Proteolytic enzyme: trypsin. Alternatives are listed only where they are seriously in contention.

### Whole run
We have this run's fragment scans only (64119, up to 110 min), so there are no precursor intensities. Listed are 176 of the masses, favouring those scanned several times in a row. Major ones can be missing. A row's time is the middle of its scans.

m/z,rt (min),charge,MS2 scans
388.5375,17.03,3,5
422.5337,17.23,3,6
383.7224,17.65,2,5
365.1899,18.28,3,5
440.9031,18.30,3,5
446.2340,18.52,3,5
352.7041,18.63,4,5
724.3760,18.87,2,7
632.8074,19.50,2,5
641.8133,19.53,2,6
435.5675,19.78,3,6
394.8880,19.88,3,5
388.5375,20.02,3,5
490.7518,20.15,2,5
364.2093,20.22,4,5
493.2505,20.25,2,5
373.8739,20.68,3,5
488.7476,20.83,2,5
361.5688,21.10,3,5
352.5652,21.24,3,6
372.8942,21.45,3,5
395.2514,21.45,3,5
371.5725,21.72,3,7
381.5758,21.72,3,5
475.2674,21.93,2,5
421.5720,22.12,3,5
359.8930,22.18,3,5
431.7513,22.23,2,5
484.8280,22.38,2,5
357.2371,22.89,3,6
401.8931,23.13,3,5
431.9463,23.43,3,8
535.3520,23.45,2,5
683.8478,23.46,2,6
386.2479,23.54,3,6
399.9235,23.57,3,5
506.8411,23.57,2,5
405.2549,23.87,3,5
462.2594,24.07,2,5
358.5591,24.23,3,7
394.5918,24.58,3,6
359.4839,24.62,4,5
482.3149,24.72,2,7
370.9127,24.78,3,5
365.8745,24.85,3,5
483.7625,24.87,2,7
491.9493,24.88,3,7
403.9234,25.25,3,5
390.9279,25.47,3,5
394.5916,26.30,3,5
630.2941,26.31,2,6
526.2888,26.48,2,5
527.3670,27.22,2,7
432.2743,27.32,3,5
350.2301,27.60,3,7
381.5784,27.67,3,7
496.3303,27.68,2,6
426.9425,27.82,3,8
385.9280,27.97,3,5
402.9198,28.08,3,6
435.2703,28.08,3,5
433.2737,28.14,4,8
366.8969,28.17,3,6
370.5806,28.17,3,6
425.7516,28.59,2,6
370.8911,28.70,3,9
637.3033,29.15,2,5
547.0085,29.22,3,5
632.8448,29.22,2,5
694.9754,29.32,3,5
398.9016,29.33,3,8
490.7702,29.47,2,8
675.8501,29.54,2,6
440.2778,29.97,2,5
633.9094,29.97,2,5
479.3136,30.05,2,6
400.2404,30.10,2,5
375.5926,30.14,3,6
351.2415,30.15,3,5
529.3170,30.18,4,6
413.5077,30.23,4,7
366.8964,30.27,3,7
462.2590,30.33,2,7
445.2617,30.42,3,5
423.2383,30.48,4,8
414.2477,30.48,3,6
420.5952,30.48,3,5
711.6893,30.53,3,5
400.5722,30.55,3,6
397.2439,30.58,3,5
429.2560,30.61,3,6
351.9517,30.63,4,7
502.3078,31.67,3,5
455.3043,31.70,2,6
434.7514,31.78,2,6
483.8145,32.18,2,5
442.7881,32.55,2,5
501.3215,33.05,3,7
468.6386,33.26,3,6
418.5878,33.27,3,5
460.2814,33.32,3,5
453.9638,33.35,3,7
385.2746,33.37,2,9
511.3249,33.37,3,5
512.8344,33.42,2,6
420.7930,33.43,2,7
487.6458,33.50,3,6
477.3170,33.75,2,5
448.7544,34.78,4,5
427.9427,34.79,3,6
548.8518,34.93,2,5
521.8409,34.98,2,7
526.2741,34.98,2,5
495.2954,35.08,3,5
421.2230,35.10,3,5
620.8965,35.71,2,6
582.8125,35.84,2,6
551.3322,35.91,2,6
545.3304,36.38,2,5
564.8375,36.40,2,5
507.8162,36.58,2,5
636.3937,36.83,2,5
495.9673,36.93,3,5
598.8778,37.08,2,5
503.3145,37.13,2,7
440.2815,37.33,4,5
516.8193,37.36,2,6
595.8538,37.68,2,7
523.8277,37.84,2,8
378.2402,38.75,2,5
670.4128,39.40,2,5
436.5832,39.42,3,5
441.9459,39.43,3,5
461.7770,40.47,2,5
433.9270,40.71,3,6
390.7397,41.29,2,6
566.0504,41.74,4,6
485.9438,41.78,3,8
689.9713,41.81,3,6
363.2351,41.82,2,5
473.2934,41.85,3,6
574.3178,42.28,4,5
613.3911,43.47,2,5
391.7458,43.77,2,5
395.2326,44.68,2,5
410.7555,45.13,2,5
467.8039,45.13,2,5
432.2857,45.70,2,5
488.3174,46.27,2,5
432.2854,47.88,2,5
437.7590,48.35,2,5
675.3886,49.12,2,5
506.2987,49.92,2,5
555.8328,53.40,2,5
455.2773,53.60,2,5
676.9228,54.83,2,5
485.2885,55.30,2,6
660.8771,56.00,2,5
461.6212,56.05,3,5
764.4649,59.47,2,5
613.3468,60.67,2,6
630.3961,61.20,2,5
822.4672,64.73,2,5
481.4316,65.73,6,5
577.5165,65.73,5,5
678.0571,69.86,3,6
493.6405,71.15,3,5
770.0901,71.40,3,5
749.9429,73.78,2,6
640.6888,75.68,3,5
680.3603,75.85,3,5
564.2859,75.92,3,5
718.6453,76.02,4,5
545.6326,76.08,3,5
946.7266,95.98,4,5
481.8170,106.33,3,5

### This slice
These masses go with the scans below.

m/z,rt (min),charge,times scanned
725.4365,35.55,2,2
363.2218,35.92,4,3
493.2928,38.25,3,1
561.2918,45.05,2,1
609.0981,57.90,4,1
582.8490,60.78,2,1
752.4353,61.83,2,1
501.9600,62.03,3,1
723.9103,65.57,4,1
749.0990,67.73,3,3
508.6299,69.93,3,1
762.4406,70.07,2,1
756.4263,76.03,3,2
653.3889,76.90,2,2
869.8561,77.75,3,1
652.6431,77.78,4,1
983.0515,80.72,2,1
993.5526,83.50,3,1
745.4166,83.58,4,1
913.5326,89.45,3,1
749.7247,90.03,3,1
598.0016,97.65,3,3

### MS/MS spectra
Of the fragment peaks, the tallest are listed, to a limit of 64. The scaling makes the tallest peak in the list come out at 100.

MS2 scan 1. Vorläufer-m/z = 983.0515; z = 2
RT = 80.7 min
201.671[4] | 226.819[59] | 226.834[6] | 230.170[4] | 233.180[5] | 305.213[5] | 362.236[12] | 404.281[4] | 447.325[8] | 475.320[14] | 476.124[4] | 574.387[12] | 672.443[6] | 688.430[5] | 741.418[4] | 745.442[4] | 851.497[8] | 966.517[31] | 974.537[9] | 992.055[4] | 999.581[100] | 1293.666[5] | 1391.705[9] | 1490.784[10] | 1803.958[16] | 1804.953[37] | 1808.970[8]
Explained peaks:
| m/z | ion |
|---|---|
| 672.443 | y6 |
| 999.581 | y9 +PTE |
| 1391.705 | y12 +NYD |
| 1490.784 | y13 +V |
| 362.236 | b1 +(+304.21)-G |
| 475.320 | b2 +I |
| 574.387 | b3 +V |
| 688.430 | b4 +N |
| 851.497 | b5 +Y |
| 966.517 | b6 +D |
| 1293.666 | b9 +PTE |
| 447.325 | a2 |
| 974.537 | parent-NH3²⁺ |
| 305.213 | intact tag |
Likeliest peptide: (+304.21)-GIVNYDPTELVITAR
Match probability: 0.99

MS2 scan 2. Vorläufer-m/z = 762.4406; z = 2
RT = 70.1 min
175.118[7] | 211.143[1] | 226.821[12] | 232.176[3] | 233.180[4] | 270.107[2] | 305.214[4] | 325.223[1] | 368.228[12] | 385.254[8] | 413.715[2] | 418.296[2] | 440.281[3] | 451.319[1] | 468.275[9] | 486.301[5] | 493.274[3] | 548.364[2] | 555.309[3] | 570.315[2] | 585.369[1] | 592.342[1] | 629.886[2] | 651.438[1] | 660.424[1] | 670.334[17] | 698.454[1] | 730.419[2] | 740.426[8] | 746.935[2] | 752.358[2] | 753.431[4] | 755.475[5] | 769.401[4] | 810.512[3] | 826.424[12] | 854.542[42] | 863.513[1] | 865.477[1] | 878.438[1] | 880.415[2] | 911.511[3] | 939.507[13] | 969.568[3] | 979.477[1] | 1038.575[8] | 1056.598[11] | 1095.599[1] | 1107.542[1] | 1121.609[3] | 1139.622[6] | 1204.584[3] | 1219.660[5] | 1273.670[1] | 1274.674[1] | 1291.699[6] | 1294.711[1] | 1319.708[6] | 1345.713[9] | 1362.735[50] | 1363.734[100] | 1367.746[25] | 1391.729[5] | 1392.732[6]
Explained peaks:
| m/z | ion |
|---|---|
| 175.118 | y1 +R |
| 385.254 | y3 +PL |
| 486.301 | y4 +T |
| 585.369 | y5 +V |
| 698.454 | y6 +L |
| 755.475 | y7 +G |
| 854.542 | y8 +V |
| 969.568 | y9 +D |
| 1056.598 | y10 +S |
| 468.275 | b1 +(+304.21)-Y |
| 555.309 | b2 +S |
| 670.334 | b3 +D |
| 769.401 | b4 +V |
| 826.424 | b5 +G |
| 939.507 | b6 +L |
| 1038.575 | b7 +V |
| 1139.622 | b8 +T |
| 368.228 | y3-NH3 |
| 1121.609 | b8-H2O |
| 440.281 | a1 |
| 911.511 | a6 |
| 753.431 | parent-H2O²⁺ |
| 305.214 | intact tag |
Likeliest peptide: (+304.21)-YSDVGLVTPLR
Match probability: 0.99
Another precursor seems to contribute: (+304.21)-K(+304.21)TSLGYSNPGDLPQVQAEFETR (4+), giving y6 752.358, y7 880.415, y8 979.477, y9 1107.542, y10 1204.584

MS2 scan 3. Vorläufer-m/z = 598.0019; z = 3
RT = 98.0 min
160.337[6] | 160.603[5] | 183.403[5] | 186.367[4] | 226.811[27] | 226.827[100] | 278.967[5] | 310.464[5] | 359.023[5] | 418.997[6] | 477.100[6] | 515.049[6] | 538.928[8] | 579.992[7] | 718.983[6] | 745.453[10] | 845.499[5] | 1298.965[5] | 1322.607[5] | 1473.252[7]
Explained peaks: none made
Likeliest peptide: unassigned

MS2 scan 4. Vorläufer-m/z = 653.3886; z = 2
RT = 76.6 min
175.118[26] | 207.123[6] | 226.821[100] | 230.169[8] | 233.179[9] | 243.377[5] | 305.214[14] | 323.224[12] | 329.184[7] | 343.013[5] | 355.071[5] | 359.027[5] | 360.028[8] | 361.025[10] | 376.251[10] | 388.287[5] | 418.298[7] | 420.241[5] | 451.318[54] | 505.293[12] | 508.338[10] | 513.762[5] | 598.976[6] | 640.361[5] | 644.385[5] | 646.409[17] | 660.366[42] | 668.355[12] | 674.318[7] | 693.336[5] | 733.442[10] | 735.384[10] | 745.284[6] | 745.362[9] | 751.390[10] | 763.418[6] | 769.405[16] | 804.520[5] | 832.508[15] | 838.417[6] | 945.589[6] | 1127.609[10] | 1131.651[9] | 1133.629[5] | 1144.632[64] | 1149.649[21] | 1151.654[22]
Explained peaks:
| m/z | ion |
|---|---|
| 175.118 | y1 +R |
| 660.366 | y6 |
| 418.298 | b1 +(+304.21)-L |
| 646.409 | b3 +LD |
| 733.442 | b4 +S |
| 832.508 | b5 +V |
| 945.589 | b6 +I |
| 1131.651 | b8 +AD |
| 644.385 | parent-H2O²⁺ |
| 305.214 | intact tag |
Likeliest peptide: (+304.21)-LLDSVIADR
Match probability: 0.99

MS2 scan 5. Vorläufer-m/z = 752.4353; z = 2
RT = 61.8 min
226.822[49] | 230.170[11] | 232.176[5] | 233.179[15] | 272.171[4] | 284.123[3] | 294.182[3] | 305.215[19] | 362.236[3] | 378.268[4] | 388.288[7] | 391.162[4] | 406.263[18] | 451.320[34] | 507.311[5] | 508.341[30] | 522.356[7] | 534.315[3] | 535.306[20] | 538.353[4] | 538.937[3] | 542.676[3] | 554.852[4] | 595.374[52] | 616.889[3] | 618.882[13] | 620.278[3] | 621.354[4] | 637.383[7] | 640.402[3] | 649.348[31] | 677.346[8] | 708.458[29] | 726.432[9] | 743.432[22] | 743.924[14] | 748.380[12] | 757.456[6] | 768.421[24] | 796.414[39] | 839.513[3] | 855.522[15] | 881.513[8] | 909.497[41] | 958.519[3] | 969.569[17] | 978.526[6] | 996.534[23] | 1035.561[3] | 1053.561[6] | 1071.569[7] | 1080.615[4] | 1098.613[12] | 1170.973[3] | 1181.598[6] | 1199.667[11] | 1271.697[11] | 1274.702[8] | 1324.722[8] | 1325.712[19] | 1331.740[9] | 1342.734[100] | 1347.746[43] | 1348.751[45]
Explained peaks:
| m/z | ion |
|---|---|
| 451.320 | y1 +K(+304.21) |
| 508.341 | y2 +G |
| 595.374 | y3 +S |
| 708.458 | y4 +L |
| 855.522 | y5 +F |
| 969.569 | y6 +N |
| 1098.613 | y7 +E |
| 406.263 | b1 +(+304.21)-T |
| 535.306 | b2 +E |
| 649.348 | b3 +N |
| 796.414 | b4 +F |
| 909.497 | b5 +L |
| 996.534 | b6 +S |
| 1053.561 | b7 +G |
| 978.526 | b6-H2O |
| 378.268 | a1 |
| 507.311 | a2 |
| 621.354 | a3 |
| 768.421 | a4 |
| 743.432 | parent-H2O²⁺ |
| 743.924 | parent-NH3²⁺ |
| 391.162 | int. ENF |
| 305.215 | intact tag |
Likeliest peptide: (+304.21)-TENFLSGK(+304.21)
Match probability: 0.99

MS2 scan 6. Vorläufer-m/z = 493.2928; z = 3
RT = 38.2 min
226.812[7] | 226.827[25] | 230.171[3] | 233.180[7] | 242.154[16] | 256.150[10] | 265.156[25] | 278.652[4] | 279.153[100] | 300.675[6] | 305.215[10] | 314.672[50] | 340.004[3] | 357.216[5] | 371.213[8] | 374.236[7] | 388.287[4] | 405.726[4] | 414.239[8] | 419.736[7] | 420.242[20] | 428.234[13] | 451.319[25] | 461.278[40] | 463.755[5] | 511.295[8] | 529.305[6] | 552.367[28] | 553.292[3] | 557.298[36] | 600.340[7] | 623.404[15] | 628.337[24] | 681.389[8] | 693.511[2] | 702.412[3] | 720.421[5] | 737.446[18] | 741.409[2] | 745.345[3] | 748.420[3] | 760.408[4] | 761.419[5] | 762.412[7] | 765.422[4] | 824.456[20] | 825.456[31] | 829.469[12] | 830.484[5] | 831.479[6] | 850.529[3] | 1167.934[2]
Explained peaks:
| m/z | ion |
|---|---|
| 451.319 | y1 +K(+304.21) |
| 552.367 | y2 +T |
| 623.404 | y3 +A |
| 737.446 | y4 +N |
| 850.529 | y5 +L |
| 420.242 | b1 +(+304.21)-S(+27.99) |
| 557.298 | b2 +H |
| 279.153 | b2²⁺ |
| 628.337 | b3 +A |
| 314.672 | b3²⁺ |
| 371.213 | b4²⁺ +L |
| 428.234 | b5²⁺ +N |
| 463.755 | b6²⁺ +A |
| 720.421 | y4-NH3 |
| 529.305 | a2 |
| 600.340 | a3 |
| 305.215 | intact tag |
Likeliest peptide: (+304.21)-S(+27.99)HALNATK(+304.21)
Match probability: 0.85

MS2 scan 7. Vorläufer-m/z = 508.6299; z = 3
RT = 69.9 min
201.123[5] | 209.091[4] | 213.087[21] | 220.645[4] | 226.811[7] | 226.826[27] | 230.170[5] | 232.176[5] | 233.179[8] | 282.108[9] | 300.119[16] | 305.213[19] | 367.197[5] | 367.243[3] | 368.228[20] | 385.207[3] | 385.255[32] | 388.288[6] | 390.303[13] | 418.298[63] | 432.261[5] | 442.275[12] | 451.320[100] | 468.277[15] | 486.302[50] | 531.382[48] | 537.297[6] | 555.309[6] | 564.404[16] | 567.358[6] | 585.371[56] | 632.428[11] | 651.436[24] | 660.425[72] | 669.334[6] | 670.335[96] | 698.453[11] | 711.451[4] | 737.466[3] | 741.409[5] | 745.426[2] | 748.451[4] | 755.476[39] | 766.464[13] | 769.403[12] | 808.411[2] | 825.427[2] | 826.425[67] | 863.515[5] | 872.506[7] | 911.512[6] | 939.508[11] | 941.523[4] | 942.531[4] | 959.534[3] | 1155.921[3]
Same neutral mass as scan 2, in a different charge state and at about the same time. Shared peaks include that scan's b4, b5, b6, y3, y4, y5, y6 and y7.
Explained peaks:
| m/z | ion |
|---|---|
| 385.255 | y3 +PLR |
| 486.302 | y4 +T |
| 585.371 | y5 +V |
| 698.453 | y6 +L |
| 755.476 | y7 +G |
| 468.277 | b1 +(+304.21)-Y |
| 555.309 | b2 +S |
| 670.335 | b3 +D |
| 769.403 | b4 +V |
| 826.425 | b5 +G |
| 939.508 | b6 +L |
| 367.243 | y3-H2O |
| 368.228 | y3-NH3 |
| 567.358 | y5-H2O |
| 737.466 | y7-H2O |
| 537.297 | b2-H2O |
| 808.411 | b5-H2O |
| 741.409 | a4 |
| 911.512 | a6 |
| 201.123 | int. VT |
| 385.207 | int. DVGL |
| 305.213 | intact tag |
Likeliest peptide: (+304.21)-YSDVGLVTPLR
Match probability: 0.99

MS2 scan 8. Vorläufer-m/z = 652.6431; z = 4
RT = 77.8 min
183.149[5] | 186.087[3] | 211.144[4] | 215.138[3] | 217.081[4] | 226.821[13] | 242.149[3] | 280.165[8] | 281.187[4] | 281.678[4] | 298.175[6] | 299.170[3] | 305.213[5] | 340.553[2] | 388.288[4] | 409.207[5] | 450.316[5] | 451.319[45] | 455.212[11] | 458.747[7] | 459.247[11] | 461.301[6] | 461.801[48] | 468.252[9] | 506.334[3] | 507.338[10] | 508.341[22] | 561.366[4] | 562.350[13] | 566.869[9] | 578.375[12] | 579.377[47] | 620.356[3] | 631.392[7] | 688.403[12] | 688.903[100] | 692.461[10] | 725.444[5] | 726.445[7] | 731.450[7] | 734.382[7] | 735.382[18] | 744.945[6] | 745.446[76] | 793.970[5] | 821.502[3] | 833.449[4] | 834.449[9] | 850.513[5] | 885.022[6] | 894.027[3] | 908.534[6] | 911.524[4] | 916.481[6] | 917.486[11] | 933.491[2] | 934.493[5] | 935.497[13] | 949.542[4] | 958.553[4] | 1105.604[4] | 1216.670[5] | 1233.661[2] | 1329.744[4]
Explained peaks:
| m/z | ion |
|---|---|
| 451.319 | y1 +K(+304.21) |
| 579.377 | y2 +Q |
| 692.461 | y3 +L |
| 821.502 | y4 +E |
| 908.534 | y5 +S |
| 461.801 | b3²⁺ +(+304.21)-QGK(+304.21) |
| 566.869 | b5²⁺ +PL |
| 631.392 | b6²⁺ +E |
| 688.903 | b7²⁺ +D |
| 745.446 | b8²⁺ +L |
| 793.970 | b9²⁺ +P |
| 850.513 | b10²⁺ +L |
| 894.027 | b11²⁺ +S |
| 958.553 | b12²⁺ +E |
| 561.366 | y2-H2O |
| 562.350 | y2-NH3 |
| 281.678 | y2-NH3²⁺ |
| 1329.744 | y9-NH3 |
| 885.022 | b11-H2O²⁺ |
| 949.542 | b12-H2O²⁺ |
| 183.149 | int. PL-CO |
| 211.144 | int. PL |
| 217.081 | int. SE |
| 242.149 | int. LQ |
| 280.165 | int. PLS-H2O |
| 298.175 | int. PLS |
| 455.212 | int. PLED |
| 305.213 | intact tag |
Likeliest peptide: (+304.21)-QGK(+304.21)PLEDLPLSELQK(+304.21)
Match probability: 0.99

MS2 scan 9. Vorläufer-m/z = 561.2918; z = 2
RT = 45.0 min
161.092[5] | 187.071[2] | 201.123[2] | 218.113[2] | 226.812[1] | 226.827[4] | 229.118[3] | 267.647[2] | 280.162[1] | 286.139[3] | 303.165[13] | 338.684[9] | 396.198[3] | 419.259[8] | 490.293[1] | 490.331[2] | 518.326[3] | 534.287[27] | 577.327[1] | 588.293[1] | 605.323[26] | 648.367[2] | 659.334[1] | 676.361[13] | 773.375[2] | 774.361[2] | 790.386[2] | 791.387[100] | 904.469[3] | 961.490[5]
Explained peaks:
| m/z | ion |
|---|---|
| 161.092 | y2 +AA |
| 218.113 | y3 +G |
| 588.293 | y7 |
| 419.259 | b1 +(+304.21)-N |
| 534.287 | b2 +D |
| 605.323 | b3 +A |
| 676.361 | b4 +A |
| 791.387 | b5 +D |
| 904.469 | b6 +L |
| 961.490 | b7 +G |
| 659.334 | b4-NH3 |
| 773.375 | b5-H2O |
| 774.361 | b5-NH3 |
| 577.327 | a3 |
| 648.367 | a4 |
| 187.071 | int. DA |
| 201.123 | int. DL-CO |
| 229.118 | int. DL |
| 286.139 | int. DLG |
Likeliest peptide: (+304.21)-NDAADLGAA
Match probability: 0.99

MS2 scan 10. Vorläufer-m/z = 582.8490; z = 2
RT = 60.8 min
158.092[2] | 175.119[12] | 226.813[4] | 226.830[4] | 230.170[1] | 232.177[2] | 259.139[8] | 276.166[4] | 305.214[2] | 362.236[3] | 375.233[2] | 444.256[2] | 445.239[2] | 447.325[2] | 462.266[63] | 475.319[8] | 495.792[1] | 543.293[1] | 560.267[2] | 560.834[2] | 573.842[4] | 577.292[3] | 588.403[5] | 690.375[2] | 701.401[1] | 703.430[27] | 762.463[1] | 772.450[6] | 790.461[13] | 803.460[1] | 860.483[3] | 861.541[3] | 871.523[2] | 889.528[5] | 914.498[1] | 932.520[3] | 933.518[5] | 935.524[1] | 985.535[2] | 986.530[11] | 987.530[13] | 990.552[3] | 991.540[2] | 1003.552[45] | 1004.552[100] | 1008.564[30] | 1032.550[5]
Explained peaks:
| m/z | ion |
|---|---|
| 175.119 | y1 +R |
| 276.166 | y2 +T |
| 375.233 | y3 +V |
| 462.266 | y4 +S |
| 577.292 | y5 +D |
| 690.375 | y6 +L |
| 803.460 | y7 +L |
| 362.236 | b1 +(+304.21)-G |
| 475.319 | b2 +L |
| 588.403 | b3 +L |
| 703.430 | b4 +D |
| 790.461 | b5 +S |
| 889.528 | b6 +V |
| 158.092 | y1-NH3 |
| 259.139 | y2-NH3 |
| 444.256 | y4-H2O |
| 445.239 | y4-NH3 |
| 560.267 | y5-NH3 |
| 772.450 | b5-H2O |
| 871.523 | b6-H2O |
| 447.325 | a2 |
| 762.463 | a5 |
| 573.842 | parent-H2O²⁺ |
| 305.214 | intact tag |
Likeliest peptide: (+304.21)-GLLDSVTR
Match probability: 0.99

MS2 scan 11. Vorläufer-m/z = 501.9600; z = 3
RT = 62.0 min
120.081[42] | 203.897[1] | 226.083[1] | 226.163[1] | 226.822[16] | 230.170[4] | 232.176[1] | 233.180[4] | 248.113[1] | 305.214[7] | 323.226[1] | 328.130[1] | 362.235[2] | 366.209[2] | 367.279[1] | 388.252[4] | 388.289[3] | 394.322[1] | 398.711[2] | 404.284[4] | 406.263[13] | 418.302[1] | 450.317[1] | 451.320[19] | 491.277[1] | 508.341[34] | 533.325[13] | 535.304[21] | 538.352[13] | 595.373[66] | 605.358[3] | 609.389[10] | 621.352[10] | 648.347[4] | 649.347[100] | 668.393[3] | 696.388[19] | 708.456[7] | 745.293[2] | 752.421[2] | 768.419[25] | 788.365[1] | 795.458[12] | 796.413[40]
Same neutral mass as scan 5, in a different charge state and at about the same time. Recurring here: that scan's b1, b2, b3, b4, y1, y2, y3 and y4.
Explained peaks:
| m/z | ion |
|---|---|
| 451.320 | y1 +K(+304.21) |
| 226.163 | y1²⁺ |
| 508.341 | y2 +G |
| 595.373 | y3 +S |
| 708.456 | y4 +L |
| 406.263 | b1 +(+304.21)-T |
| 535.304 | b2 +E |
| 649.347 | b3 +N |
| 796.413 | b4 +F |
| 621.352 | a3 |
| 768.419 | a4 |
| 120.081 | imm F |
| 305.214 | intact tag |
Likeliest peptide: (+304.21)-TENFLSGK(+304.21)
Match probability: 0.99

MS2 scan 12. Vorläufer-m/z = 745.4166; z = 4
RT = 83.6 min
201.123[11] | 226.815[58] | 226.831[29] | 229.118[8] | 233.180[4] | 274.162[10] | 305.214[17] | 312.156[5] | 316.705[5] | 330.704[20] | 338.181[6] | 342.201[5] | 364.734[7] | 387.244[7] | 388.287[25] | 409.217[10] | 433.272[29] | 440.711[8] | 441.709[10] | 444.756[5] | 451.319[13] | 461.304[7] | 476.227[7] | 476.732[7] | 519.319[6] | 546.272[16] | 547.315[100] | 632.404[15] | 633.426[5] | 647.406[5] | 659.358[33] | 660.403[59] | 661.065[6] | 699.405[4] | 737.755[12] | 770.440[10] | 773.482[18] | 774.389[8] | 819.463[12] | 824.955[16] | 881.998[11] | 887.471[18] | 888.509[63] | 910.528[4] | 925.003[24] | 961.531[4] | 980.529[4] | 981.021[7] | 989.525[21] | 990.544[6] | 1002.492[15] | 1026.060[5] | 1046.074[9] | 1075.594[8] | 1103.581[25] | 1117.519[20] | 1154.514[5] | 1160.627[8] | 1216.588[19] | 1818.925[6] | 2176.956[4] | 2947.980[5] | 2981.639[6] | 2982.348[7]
Explained peaks:
| m/z | ion |
|---|---|
| 338.181 | y2 +YR |
| 409.217 | y3 +A |
| 546.272 | y4 +H |
| 659.358 | y5 +I |
| 774.389 | y6 +D |
| 887.471 | y7 +L |
| 1002.492 | y8 +D |
| 1117.519 | y9 +D |
| 1216.588 | y10 +V |
| 824.955 | y11²⁺ +K(+304.21) |
| 925.003 | y13²⁺ +SL |
| 989.525 | y14²⁺ +E |
| 1046.074 | y15²⁺ +I |
| 1103.581 | y16²⁺ +D |
| 433.272 | b1 +(+304.21)-Q |
| 547.315 | b2 +N |
| 660.403 | b3 +L |
| 773.482 | b4 +L |
| 888.509 | b5 +D |
| 1160.627 | b15²⁺ |
| 980.529 | y14-H2O²⁺ |
| 981.021 | y14-NH3²⁺ |
| 519.319 | a2 |
| 632.404 | a3 |
| 201.123 | int. SL |
| 229.118 | int. LD |
| 342.201 | int. LLD |
| 633.426 | int. SLK(+304.21) |
| 647.406 | int. K(+304.21)VD |
| 305.214 | intact tag |
Likeliest peptide: (+304.21)-QNLLDIESLK(+304.21)VDDLDIHAYR
Match probability: 0.99

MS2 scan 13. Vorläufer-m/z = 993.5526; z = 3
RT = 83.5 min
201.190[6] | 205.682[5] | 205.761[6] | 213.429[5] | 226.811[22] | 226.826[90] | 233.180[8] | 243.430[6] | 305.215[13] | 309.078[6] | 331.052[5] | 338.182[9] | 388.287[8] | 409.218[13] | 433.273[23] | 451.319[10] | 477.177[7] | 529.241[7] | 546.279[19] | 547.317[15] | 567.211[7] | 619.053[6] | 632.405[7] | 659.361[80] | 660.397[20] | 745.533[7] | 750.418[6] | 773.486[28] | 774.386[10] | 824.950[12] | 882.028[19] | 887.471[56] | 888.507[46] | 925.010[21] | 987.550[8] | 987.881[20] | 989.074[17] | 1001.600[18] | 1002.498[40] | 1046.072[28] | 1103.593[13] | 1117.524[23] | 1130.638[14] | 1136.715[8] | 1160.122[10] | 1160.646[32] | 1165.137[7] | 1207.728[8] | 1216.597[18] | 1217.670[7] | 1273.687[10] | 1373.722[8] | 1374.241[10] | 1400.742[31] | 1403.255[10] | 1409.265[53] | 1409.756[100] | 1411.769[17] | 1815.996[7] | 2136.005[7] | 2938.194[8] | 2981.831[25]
The same neutral mass as scan 12, in a different charge state and at about the same time. Shared peaks include that scan's y7, y8, y9, y10, y11²⁺, y13²⁺, y15²⁺ and y16²⁺.
Explained peaks:
| m/z | ion |
|---|---|
| 338.182 | y2 +YR |
| 409.218 | y3 +A |
| 546.279 | y4 +H |
| 659.361 | y5 +I |
| 774.386 | y6 +D |
| 887.471 | y7 +L |
| 1002.498 | y8 +D |
| 1117.524 | y9 +D |
| 1216.597 | y10 +V |
| 824.950 | y11²⁺ +K(+304.21) |
| 925.010 | y13²⁺ +SL |
| 1046.072 | y15²⁺ +IE |
| 1103.593 | y16²⁺ +D |
| 1160.122 | y17²⁺ +L |
| 1273.687 | y19²⁺ +NL |
| 433.273 | b1 +(+304.21)-Q |
| 547.317 | b2 +N |
| 660.397 | b3 +L |
| 773.486 | b4 +L |
| 888.507 | b5 +D |
| 1001.600 | b6 +I |
| 1130.638 | b7 +E |
| 1217.670 | b8 +S |
| 882.028 | b10²⁺ +LK(+304.21) |
| 989.074 | b12²⁺ +VD |
| 1160.646 | b15²⁺ +DLD |
| 632.405 | a3 |
| 987.550 | parent-H2O³⁺ |
| 987.881 | parent-NH3³⁺ |
| 305.215 | intact tag |
Likeliest peptide: (+304.21)-QNLLDIESLK(+304.21)VDDLDIHAYR
Match probability: 0.99

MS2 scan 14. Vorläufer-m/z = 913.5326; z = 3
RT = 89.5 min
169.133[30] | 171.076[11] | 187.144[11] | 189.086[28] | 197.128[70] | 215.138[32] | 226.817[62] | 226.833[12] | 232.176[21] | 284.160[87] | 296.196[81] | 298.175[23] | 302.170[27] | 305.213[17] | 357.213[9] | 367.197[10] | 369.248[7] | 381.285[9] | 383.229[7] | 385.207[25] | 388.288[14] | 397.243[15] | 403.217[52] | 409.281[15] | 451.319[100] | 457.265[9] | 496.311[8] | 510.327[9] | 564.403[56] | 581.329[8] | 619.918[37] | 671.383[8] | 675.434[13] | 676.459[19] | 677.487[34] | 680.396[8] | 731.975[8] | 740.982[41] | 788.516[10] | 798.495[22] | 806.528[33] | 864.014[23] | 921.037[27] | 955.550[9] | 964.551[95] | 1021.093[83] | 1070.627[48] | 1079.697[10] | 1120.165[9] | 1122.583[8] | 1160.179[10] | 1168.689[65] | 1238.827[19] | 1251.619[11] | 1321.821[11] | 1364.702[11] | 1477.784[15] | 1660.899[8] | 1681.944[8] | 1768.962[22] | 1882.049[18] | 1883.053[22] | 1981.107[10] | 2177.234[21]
Explained peaks:
| m/z | ion |
|---|---|
| 451.319 | y1 +K(+304.21) |
| 564.403 | y2 +I |
| 677.487 | y3 +L |
| 806.528 | y4 +E |
| 1238.827 | y5 +K(+304.21) |
| 619.918 | y5²⁺ |
| 676.459 | y6²⁺ +I |
| 740.982 | y7²⁺ +E |
| 798.495 | y8²⁺ +D |
| 864.014 | y9²⁺ +M |
| 921.037 | y10²⁺ +N |
| 964.551 | y11²⁺ +S |
| 1021.093 | y12²⁺ +I |
| 1070.627 | y13²⁺ +V |
| 1120.165 | y14²⁺ +V |
| 1168.689 | y15²⁺ +P |
| 189.086 | b2 +ST |
| 302.170 | b3 +L |
| 403.217 | b4 +T |
| 788.516 | y4-H2O |
| 731.975 | y7-H2O²⁺ |
| 955.550 | y11-H2O²⁺ |
| 1160.179 | y15-NH3²⁺ |
| 171.076 | b2-H2O |
| 284.160 | b3-H2O |
| 385.207 | b4-H2O |
| 581.329 | b6-H2O |
| 680.396 | b7-H2O |
| 169.133 | int. PV-CO |
| 187.144 | int. TL-CO |
| 197.128 | int. PV |
| 215.138 | int. TL |
| 296.196 | int. PVV |
| 298.175 | int. TPV |
| 397.243 | int. TPVV |
| 409.281 | int. PVVI |
| 496.311 | int. PVVIS |
| 675.434 | int. EIK(+304.21) |
| 305.213 | intact tag |
Likeliest peptide: STLTPVVISNMDEIK(+304.21)ELIK(+304.21)
Match probability: 0.99

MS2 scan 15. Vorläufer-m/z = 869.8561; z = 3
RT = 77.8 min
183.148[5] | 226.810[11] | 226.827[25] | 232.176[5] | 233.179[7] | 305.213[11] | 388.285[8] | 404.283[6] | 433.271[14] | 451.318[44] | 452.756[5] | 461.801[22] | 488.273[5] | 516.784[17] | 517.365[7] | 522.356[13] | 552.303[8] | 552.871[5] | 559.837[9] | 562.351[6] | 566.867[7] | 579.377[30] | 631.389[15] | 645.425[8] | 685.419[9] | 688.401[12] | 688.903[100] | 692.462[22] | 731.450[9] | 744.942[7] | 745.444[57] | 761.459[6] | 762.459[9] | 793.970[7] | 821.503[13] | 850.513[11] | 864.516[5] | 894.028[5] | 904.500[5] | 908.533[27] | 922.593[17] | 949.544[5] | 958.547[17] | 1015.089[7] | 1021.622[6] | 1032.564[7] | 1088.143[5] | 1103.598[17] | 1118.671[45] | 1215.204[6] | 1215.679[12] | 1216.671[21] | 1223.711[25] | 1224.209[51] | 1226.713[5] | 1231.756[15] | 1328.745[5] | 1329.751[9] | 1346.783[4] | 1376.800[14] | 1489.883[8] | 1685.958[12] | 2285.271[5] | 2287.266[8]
Same neutral mass as scan 8, at another charge and at about the same time. Recurring here: that scan's b10²⁺, b11²⁺, b12²⁺, y1, y2, y3, y4 and y5.
Explained peaks:
| m/z | ion |
|---|---|
| 451.318 | y1 +K(+304.21) |
| 579.377 | y2 +Q |
| 692.462 | y3 +L |
| 821.503 | y4 +E |
| 908.533 | y5 +S |
| 1021.622 | y6 +L |
| 1118.671 | y7 +P |
| 559.837 | y7²⁺ |
| 1231.756 | y8 +L |
| 1346.783 | y9 +D |
| 1685.958 | y12 +PLE |
| 1088.143 | y14²⁺ +GK(+304.21) |
| 433.271 | b1 +(+304.21)-Q |
| 922.593 | b3 +GK(+304.21) |
| 461.801 | b3²⁺ |
| 566.867 | b5²⁺ +PL |
| 631.389 | b6²⁺ +E |
| 1376.800 | b7 +D |
| 688.903 | b7²⁺ |
| 1489.883 | b8 +L |
| 745.444 | b8²⁺ |
| 793.970 | b9²⁺ +P |
| 850.513 | b10²⁺ +L |
| 894.028 | b11²⁺ +S |
| 958.547 | b12²⁺ +E |
| 1015.089 | b13²⁺ +L |
| 562.351 | y2-NH3 |
| 1329.751 | y9-NH3 |
| 949.544 | b12-H2O²⁺ |
| 305.213 | intact tag |
Likeliest peptide: (+304.21)-QGK(+304.21)PLEDLPLSELQK(+304.21)
Match probability: 0.99
Another precursor seems to contribute: (+304.21)-VLGASGDAGAIFTTNDEYAK(+304.21) (3+), giving b2 517.365, y2 522.356, b4 645.425, y3 685.419, b7 904.500, b9 1032.564, b10 1103.598

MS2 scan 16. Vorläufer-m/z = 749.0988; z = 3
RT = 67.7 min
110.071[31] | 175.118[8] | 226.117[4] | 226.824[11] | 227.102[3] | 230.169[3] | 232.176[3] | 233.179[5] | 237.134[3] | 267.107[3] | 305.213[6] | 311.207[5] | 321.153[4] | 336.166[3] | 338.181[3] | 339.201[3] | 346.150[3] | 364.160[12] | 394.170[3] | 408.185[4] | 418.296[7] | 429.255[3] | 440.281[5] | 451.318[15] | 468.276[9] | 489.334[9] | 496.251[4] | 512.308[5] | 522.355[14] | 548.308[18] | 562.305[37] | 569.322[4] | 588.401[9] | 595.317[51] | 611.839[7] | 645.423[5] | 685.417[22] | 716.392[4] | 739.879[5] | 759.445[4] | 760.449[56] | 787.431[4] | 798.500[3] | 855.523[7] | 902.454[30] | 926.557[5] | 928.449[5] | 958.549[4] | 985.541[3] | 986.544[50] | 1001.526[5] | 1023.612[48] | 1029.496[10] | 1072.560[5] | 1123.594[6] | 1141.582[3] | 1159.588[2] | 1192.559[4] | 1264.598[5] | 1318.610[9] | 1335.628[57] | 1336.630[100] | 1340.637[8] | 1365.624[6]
Explained peaks:
| m/z | ion |
|---|---|
| 451.318 | y1 +K(+304.21) |
| 522.355 | y2 +A |
| 685.417 | y3 +Y |
| 798.500 | y4 +I |
| 855.523 | y5 +G |
| 926.557 | y6 +A |
| 1023.612 | y7 +P |
| 512.308 | y7²⁺ |
| 418.296 | b1 +(+304.21)-L |
| 489.334 | b2 +A |
| 588.401 | b3 +V |
| 645.423 | b4 +G |
| 760.449 | b5 +D |
| 986.544 | b7 +PE |
| 1123.594 | b8 +H |
| 562.305 | b8²⁺ |
| 611.839 | b9²⁺ +V |
| 958.549 | a7 |
| 226.117 | int. PAG |
| 227.102 | int. PE |
| 237.134 | int. HV |
| 267.107 | int. EH |
| 339.201 | int. PAGI |
| 346.150 | int. PEH-H2O |
| 364.160 | int. PEH |
| 110.071 | imm H |
| 305.213 | intact tag |
Likeliest peptide: (+304.21)-LAVGDPEHVPAGIYAK(+304.21)
Match probability: 0.99
Another precursor seems to contribute: (+304.21)-YTFADVASYR (2+), giving y1 175.118, y2 338.181, y4 496.251, b2 569.322, y5 595.317, b3 716.392, b4 787.431, b5 902.454, y8 928.449, b6 1001.526, y9 1029.496, b7 1072.560, b8 1159.588

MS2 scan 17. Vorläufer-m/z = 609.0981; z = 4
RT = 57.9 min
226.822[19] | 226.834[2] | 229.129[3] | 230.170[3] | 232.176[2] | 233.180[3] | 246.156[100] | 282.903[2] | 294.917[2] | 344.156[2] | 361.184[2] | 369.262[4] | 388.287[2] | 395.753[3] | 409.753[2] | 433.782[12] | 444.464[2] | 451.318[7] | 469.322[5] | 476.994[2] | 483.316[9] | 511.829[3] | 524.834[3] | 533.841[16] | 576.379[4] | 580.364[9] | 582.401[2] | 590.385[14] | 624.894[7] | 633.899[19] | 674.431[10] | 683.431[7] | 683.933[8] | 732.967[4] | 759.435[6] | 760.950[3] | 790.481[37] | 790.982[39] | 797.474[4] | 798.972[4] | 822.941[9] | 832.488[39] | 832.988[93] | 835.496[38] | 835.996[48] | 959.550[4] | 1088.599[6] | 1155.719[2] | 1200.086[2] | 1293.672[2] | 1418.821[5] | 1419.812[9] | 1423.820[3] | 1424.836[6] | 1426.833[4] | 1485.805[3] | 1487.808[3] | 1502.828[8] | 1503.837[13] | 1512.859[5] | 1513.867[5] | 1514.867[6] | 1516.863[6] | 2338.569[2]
Explained peaks: none made
Likeliest peptide: not identified

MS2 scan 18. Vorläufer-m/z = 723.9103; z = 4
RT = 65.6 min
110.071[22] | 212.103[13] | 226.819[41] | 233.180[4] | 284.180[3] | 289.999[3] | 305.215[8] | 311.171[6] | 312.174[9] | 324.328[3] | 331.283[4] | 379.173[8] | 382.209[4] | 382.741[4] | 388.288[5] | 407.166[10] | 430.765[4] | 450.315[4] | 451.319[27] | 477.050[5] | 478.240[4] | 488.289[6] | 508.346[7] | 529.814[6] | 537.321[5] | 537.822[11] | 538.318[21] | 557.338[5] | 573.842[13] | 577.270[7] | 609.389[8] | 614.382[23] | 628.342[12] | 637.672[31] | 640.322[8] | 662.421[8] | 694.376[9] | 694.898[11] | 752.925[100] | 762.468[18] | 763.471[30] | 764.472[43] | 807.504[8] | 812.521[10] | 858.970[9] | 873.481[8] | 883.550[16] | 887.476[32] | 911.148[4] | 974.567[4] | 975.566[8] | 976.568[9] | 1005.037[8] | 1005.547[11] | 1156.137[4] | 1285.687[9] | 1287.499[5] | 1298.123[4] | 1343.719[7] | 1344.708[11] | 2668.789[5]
Explained peaks:
| m/z | ion |
|---|---|
| 451.319 | y1 +K(+304.21) |
| 614.382 | y2 +Y |
| 812.521 | y4 +VV |
| 883.550 | y5 +A |
| 694.898 | y10²⁺ |
| 557.338 | b8²⁺ |
| 752.925 | b11²⁺ +IYD |
| 858.970 | b13²⁺ +PN(+0.98) |
| 887.476 | b14²⁺ +G |
| 637.672 | b15³⁺ +H |
| 1005.547 | b16²⁺ +V |
| 694.376 | b17³⁺ +A |
| 407.166 | int. PN(+0.98)GH |
| 577.270 | int. PN(+0.98)GHVA |
| 110.071 | imm H |
| 305.215 | intact tag |
Likeliest peptide: (+304.21)-QGIRPGTVIYDPN(+0.98)GHVAVVYK(+304.21)
Match probability: 0.85

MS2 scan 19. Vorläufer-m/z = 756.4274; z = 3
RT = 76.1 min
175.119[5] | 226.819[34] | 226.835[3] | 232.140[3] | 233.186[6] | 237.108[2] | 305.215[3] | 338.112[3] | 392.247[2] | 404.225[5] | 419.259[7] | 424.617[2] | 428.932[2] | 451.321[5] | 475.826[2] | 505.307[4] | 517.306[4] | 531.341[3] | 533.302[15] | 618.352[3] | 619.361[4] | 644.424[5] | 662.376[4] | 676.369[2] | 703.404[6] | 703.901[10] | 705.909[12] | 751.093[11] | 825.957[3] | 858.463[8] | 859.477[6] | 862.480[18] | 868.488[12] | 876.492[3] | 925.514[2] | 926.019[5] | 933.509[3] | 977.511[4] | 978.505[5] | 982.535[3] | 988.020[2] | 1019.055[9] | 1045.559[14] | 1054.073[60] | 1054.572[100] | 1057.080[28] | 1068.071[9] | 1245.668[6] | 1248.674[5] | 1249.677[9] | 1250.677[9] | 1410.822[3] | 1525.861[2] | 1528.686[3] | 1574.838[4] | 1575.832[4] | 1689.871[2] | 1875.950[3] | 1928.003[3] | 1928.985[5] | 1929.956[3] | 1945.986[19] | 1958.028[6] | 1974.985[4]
Explained peaks:
| m/z | ion |
|---|---|
| 175.119 | y1 +R |
| 232.140 | y2 +G |
| 404.225 | y4 +TA |
| 517.306 | y5 +L |
| 618.352 | y6 +T |
| 862.480 | y8 +LM |
| 977.511 | y9 +D |
| 419.259 | b1 +(+304.21)-N |
| 533.302 | b2 +N |
| 858.463 | b5 +PID |
| 703.404 | b7²⁺ +K(+304.21)D |
| 859.477 | y13-NH3²⁺ |
| 505.307 | a2 |
| 305.215 | intact tag |
Likeliest peptide: (+304.21)-NNPIDK(+304.21)DLMTLTAGR
Match probability: 0.98

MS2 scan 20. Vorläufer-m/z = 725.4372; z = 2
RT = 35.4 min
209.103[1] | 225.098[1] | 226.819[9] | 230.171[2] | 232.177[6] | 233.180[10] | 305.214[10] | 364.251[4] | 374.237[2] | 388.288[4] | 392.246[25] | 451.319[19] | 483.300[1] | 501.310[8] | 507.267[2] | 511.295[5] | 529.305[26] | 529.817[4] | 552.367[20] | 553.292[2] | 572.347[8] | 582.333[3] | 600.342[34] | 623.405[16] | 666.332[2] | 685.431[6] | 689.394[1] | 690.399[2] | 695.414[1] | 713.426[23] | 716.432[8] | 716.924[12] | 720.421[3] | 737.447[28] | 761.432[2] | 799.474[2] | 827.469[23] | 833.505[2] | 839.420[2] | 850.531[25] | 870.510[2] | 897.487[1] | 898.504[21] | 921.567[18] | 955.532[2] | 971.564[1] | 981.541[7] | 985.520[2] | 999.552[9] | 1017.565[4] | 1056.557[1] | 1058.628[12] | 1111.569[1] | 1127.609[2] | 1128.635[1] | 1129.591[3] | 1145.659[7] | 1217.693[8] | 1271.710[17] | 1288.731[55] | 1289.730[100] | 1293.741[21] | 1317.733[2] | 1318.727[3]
Compared with scan 6, the neutral mass is about 28.00 Da lighter. Shared peaks include that scan's y1, y2, y3, y4 and y5. Shifted by that mass: scan 6's b1 to 392.246, b2 to 529.305, b3 to 600.342.
Explained peaks:
| m/z | ion |
|---|---|
| 451.319 | y1 +K(+304.21) |
| 552.367 | y2 +T |
| 623.405 | y3 +A |
| 737.447 | y4 +N |
| 850.531 | y5 +L |
| 921.567 | y6 +A |
| 1058.628 | y7 +H |
| 529.817 | y7²⁺ |
| 392.246 | b1 +(+304.21)-S |
| 529.305 | b2 +H |
| 600.342 | b3 +A |
| 713.426 | b4 +L |
| 827.469 | b5 +N |
| 898.504 | b6 +A |
| 999.552 | b7 +T |
| 720.421 | y4-NH3 |
| 833.505 | y5-NH3 |
| 511.295 | b2-H2O |
| 582.333 | b3-H2O |
| 695.414 | b4-H2O |
| 981.541 | b7-H2O |
| 364.251 | a1 |
| 501.310 | a2 |
| 572.347 | a3 |
| 685.431 | a4 |
| 799.474 | a5 |
| 870.510 | a6 |
| 971.564 | a7 |
| 716.432 | parent-H2O²⁺ |
| 716.924 | parent-NH3²⁺ |
| 209.103 | int. HA |
| 305.214 | intact tag |
Likeliest peptide: (+304.21)-SHALNATK(+304.21)
Match probability: 0.99

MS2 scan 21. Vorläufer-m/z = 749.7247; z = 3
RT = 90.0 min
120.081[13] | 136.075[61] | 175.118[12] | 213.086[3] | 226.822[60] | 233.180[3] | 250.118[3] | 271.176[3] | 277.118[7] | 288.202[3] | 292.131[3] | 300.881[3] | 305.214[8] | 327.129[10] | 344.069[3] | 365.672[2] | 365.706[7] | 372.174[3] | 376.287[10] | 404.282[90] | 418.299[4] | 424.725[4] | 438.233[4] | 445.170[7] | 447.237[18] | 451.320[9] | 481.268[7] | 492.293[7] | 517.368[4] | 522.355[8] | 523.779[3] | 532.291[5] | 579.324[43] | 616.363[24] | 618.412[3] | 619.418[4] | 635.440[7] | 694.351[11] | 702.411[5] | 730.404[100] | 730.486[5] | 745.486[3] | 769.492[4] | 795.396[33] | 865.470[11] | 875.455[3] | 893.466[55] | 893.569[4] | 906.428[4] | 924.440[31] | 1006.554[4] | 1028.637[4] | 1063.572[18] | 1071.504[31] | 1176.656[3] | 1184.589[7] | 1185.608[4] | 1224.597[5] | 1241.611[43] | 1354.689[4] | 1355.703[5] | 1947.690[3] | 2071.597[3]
Explained peaks:
| m/z | ion |
|---|---|
| 175.118 | y1 +R |
| 288.202 | y2 +L |
| 492.293 | y4 +GF |
| 579.324 | y5 +S |
| 694.351 | y6 +D |
| 795.396 | y7 +T |
| 924.440 | y8 +E |
| 1071.504 | y9 +F |
| 1184.589 | y10 +L |
| 1241.611 | y11 +G |
| 1354.689 | y12 +I |
| 404.282 | b1 +(+304.21)-V |
| 616.363 | b3 +PD |
| 730.404 | b4 +N |
| 893.466 | b5 +Y |
| 1006.554 | b6 +I |
| 1063.572 | b7 +G |
| 1176.656 | b8 +L |
| 271.176 | y2-NH3 |
| 906.428 | y8-H2O |
| 1224.597 | y11-NH3 |
| 875.455 | b5-H2O |
| 376.287 | a1 |
| 702.411 | a4 |
| 865.470 | a5 |
| 213.086 | int. PD |
| 277.118 | int. FE |
| 292.131 | int. SGF |
| 327.129 | int. PDN |
| 120.081 | imm F |
| 136.075 | imm Y |
| 305.214 | intact tag |
| 1355.703 | y12+i |
Likeliest peptide: (+304.21)-VPDNYIGLFETDSGFLR
Match probability: 0.99

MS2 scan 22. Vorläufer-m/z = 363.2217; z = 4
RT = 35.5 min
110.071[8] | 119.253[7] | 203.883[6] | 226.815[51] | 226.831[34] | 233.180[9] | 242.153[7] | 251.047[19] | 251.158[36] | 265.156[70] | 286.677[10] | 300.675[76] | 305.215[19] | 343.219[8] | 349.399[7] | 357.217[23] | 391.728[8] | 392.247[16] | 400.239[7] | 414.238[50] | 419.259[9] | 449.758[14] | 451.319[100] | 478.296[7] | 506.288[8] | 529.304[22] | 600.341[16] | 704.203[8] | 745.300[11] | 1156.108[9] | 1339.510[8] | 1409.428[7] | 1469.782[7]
The same neutral mass as scan 20, at another charge and at about the same time. Recurring here: scan 20's b1, b2, b3 and y1.
Explained peaks:
| m/z | ion |
|---|---|
| 451.319 | y1 +K(+304.21) |
| 392.247 | b1 +(+304.21)-S |
| 529.304 | b2 +H |
| 265.156 | b2²⁺ |
| 600.341 | b3 +A |
| 300.675 | b3²⁺ |
| 357.217 | b4²⁺ +L |
| 414.238 | b5²⁺ +N |
| 449.758 | b6²⁺ +A |
| 110.071 | imm H |
| 305.215 | intact tag |
Likeliest peptide: (+304.21)-SHALNATK(+304.21)
Match probability: 0.99

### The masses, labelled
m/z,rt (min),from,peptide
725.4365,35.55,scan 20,(+304.21)-SHALNATK(+304.21)
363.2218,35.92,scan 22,(+304.21)-SHALNATK(+304.21)
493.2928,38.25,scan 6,(+304.21)-S(+27.99)HALNATK(+304.21)
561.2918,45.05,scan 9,(+304.21)-NDAADLGAA
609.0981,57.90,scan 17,unknown
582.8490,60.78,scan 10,(+304.21)-GLLDSVTR
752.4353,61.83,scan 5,(+304.21)-TENFLSGK(+304.21)
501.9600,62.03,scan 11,(+304.21)-TENFLSGK(+304.21)
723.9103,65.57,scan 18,(+304.21)-QGIRPGTVIYDPN(+0.98)GHVAVVYK(+304.21)
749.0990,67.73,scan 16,(+304.21)-LAVGDPEHVPAGIYAK(+304.21)
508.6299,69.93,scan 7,(+304.21)-YSDVGLVTPLR
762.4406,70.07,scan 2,(+304.21)-YSDVGLVTPLR
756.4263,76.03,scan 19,(+304.21)-NNPIDK(+304.21)DLMTLTAGR
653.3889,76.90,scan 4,(+304.21)-LLDSVIADR
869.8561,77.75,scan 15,(+304.21)-QGK(+304.21)PLEDLPLSELQK(+304.21)
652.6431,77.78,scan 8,(+304.21)-QGK(+304.21)PLEDLPLSELQK(+304.21)
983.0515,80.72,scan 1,(+304.21)-GIVNYDPTELVITAR
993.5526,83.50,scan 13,(+304.21)-QNLLDIESLK(+304.21)VDDLDIHAYR
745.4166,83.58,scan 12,(+304.21)-QNLLDIESLK(+304.21)VDDLDIHAYR
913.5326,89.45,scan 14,STLTPVVISNMDEIK(+304.21)ELIK(+304.21)
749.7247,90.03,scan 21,(+304.21)-VPDNYIGLFETDSGFLR
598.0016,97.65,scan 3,unknown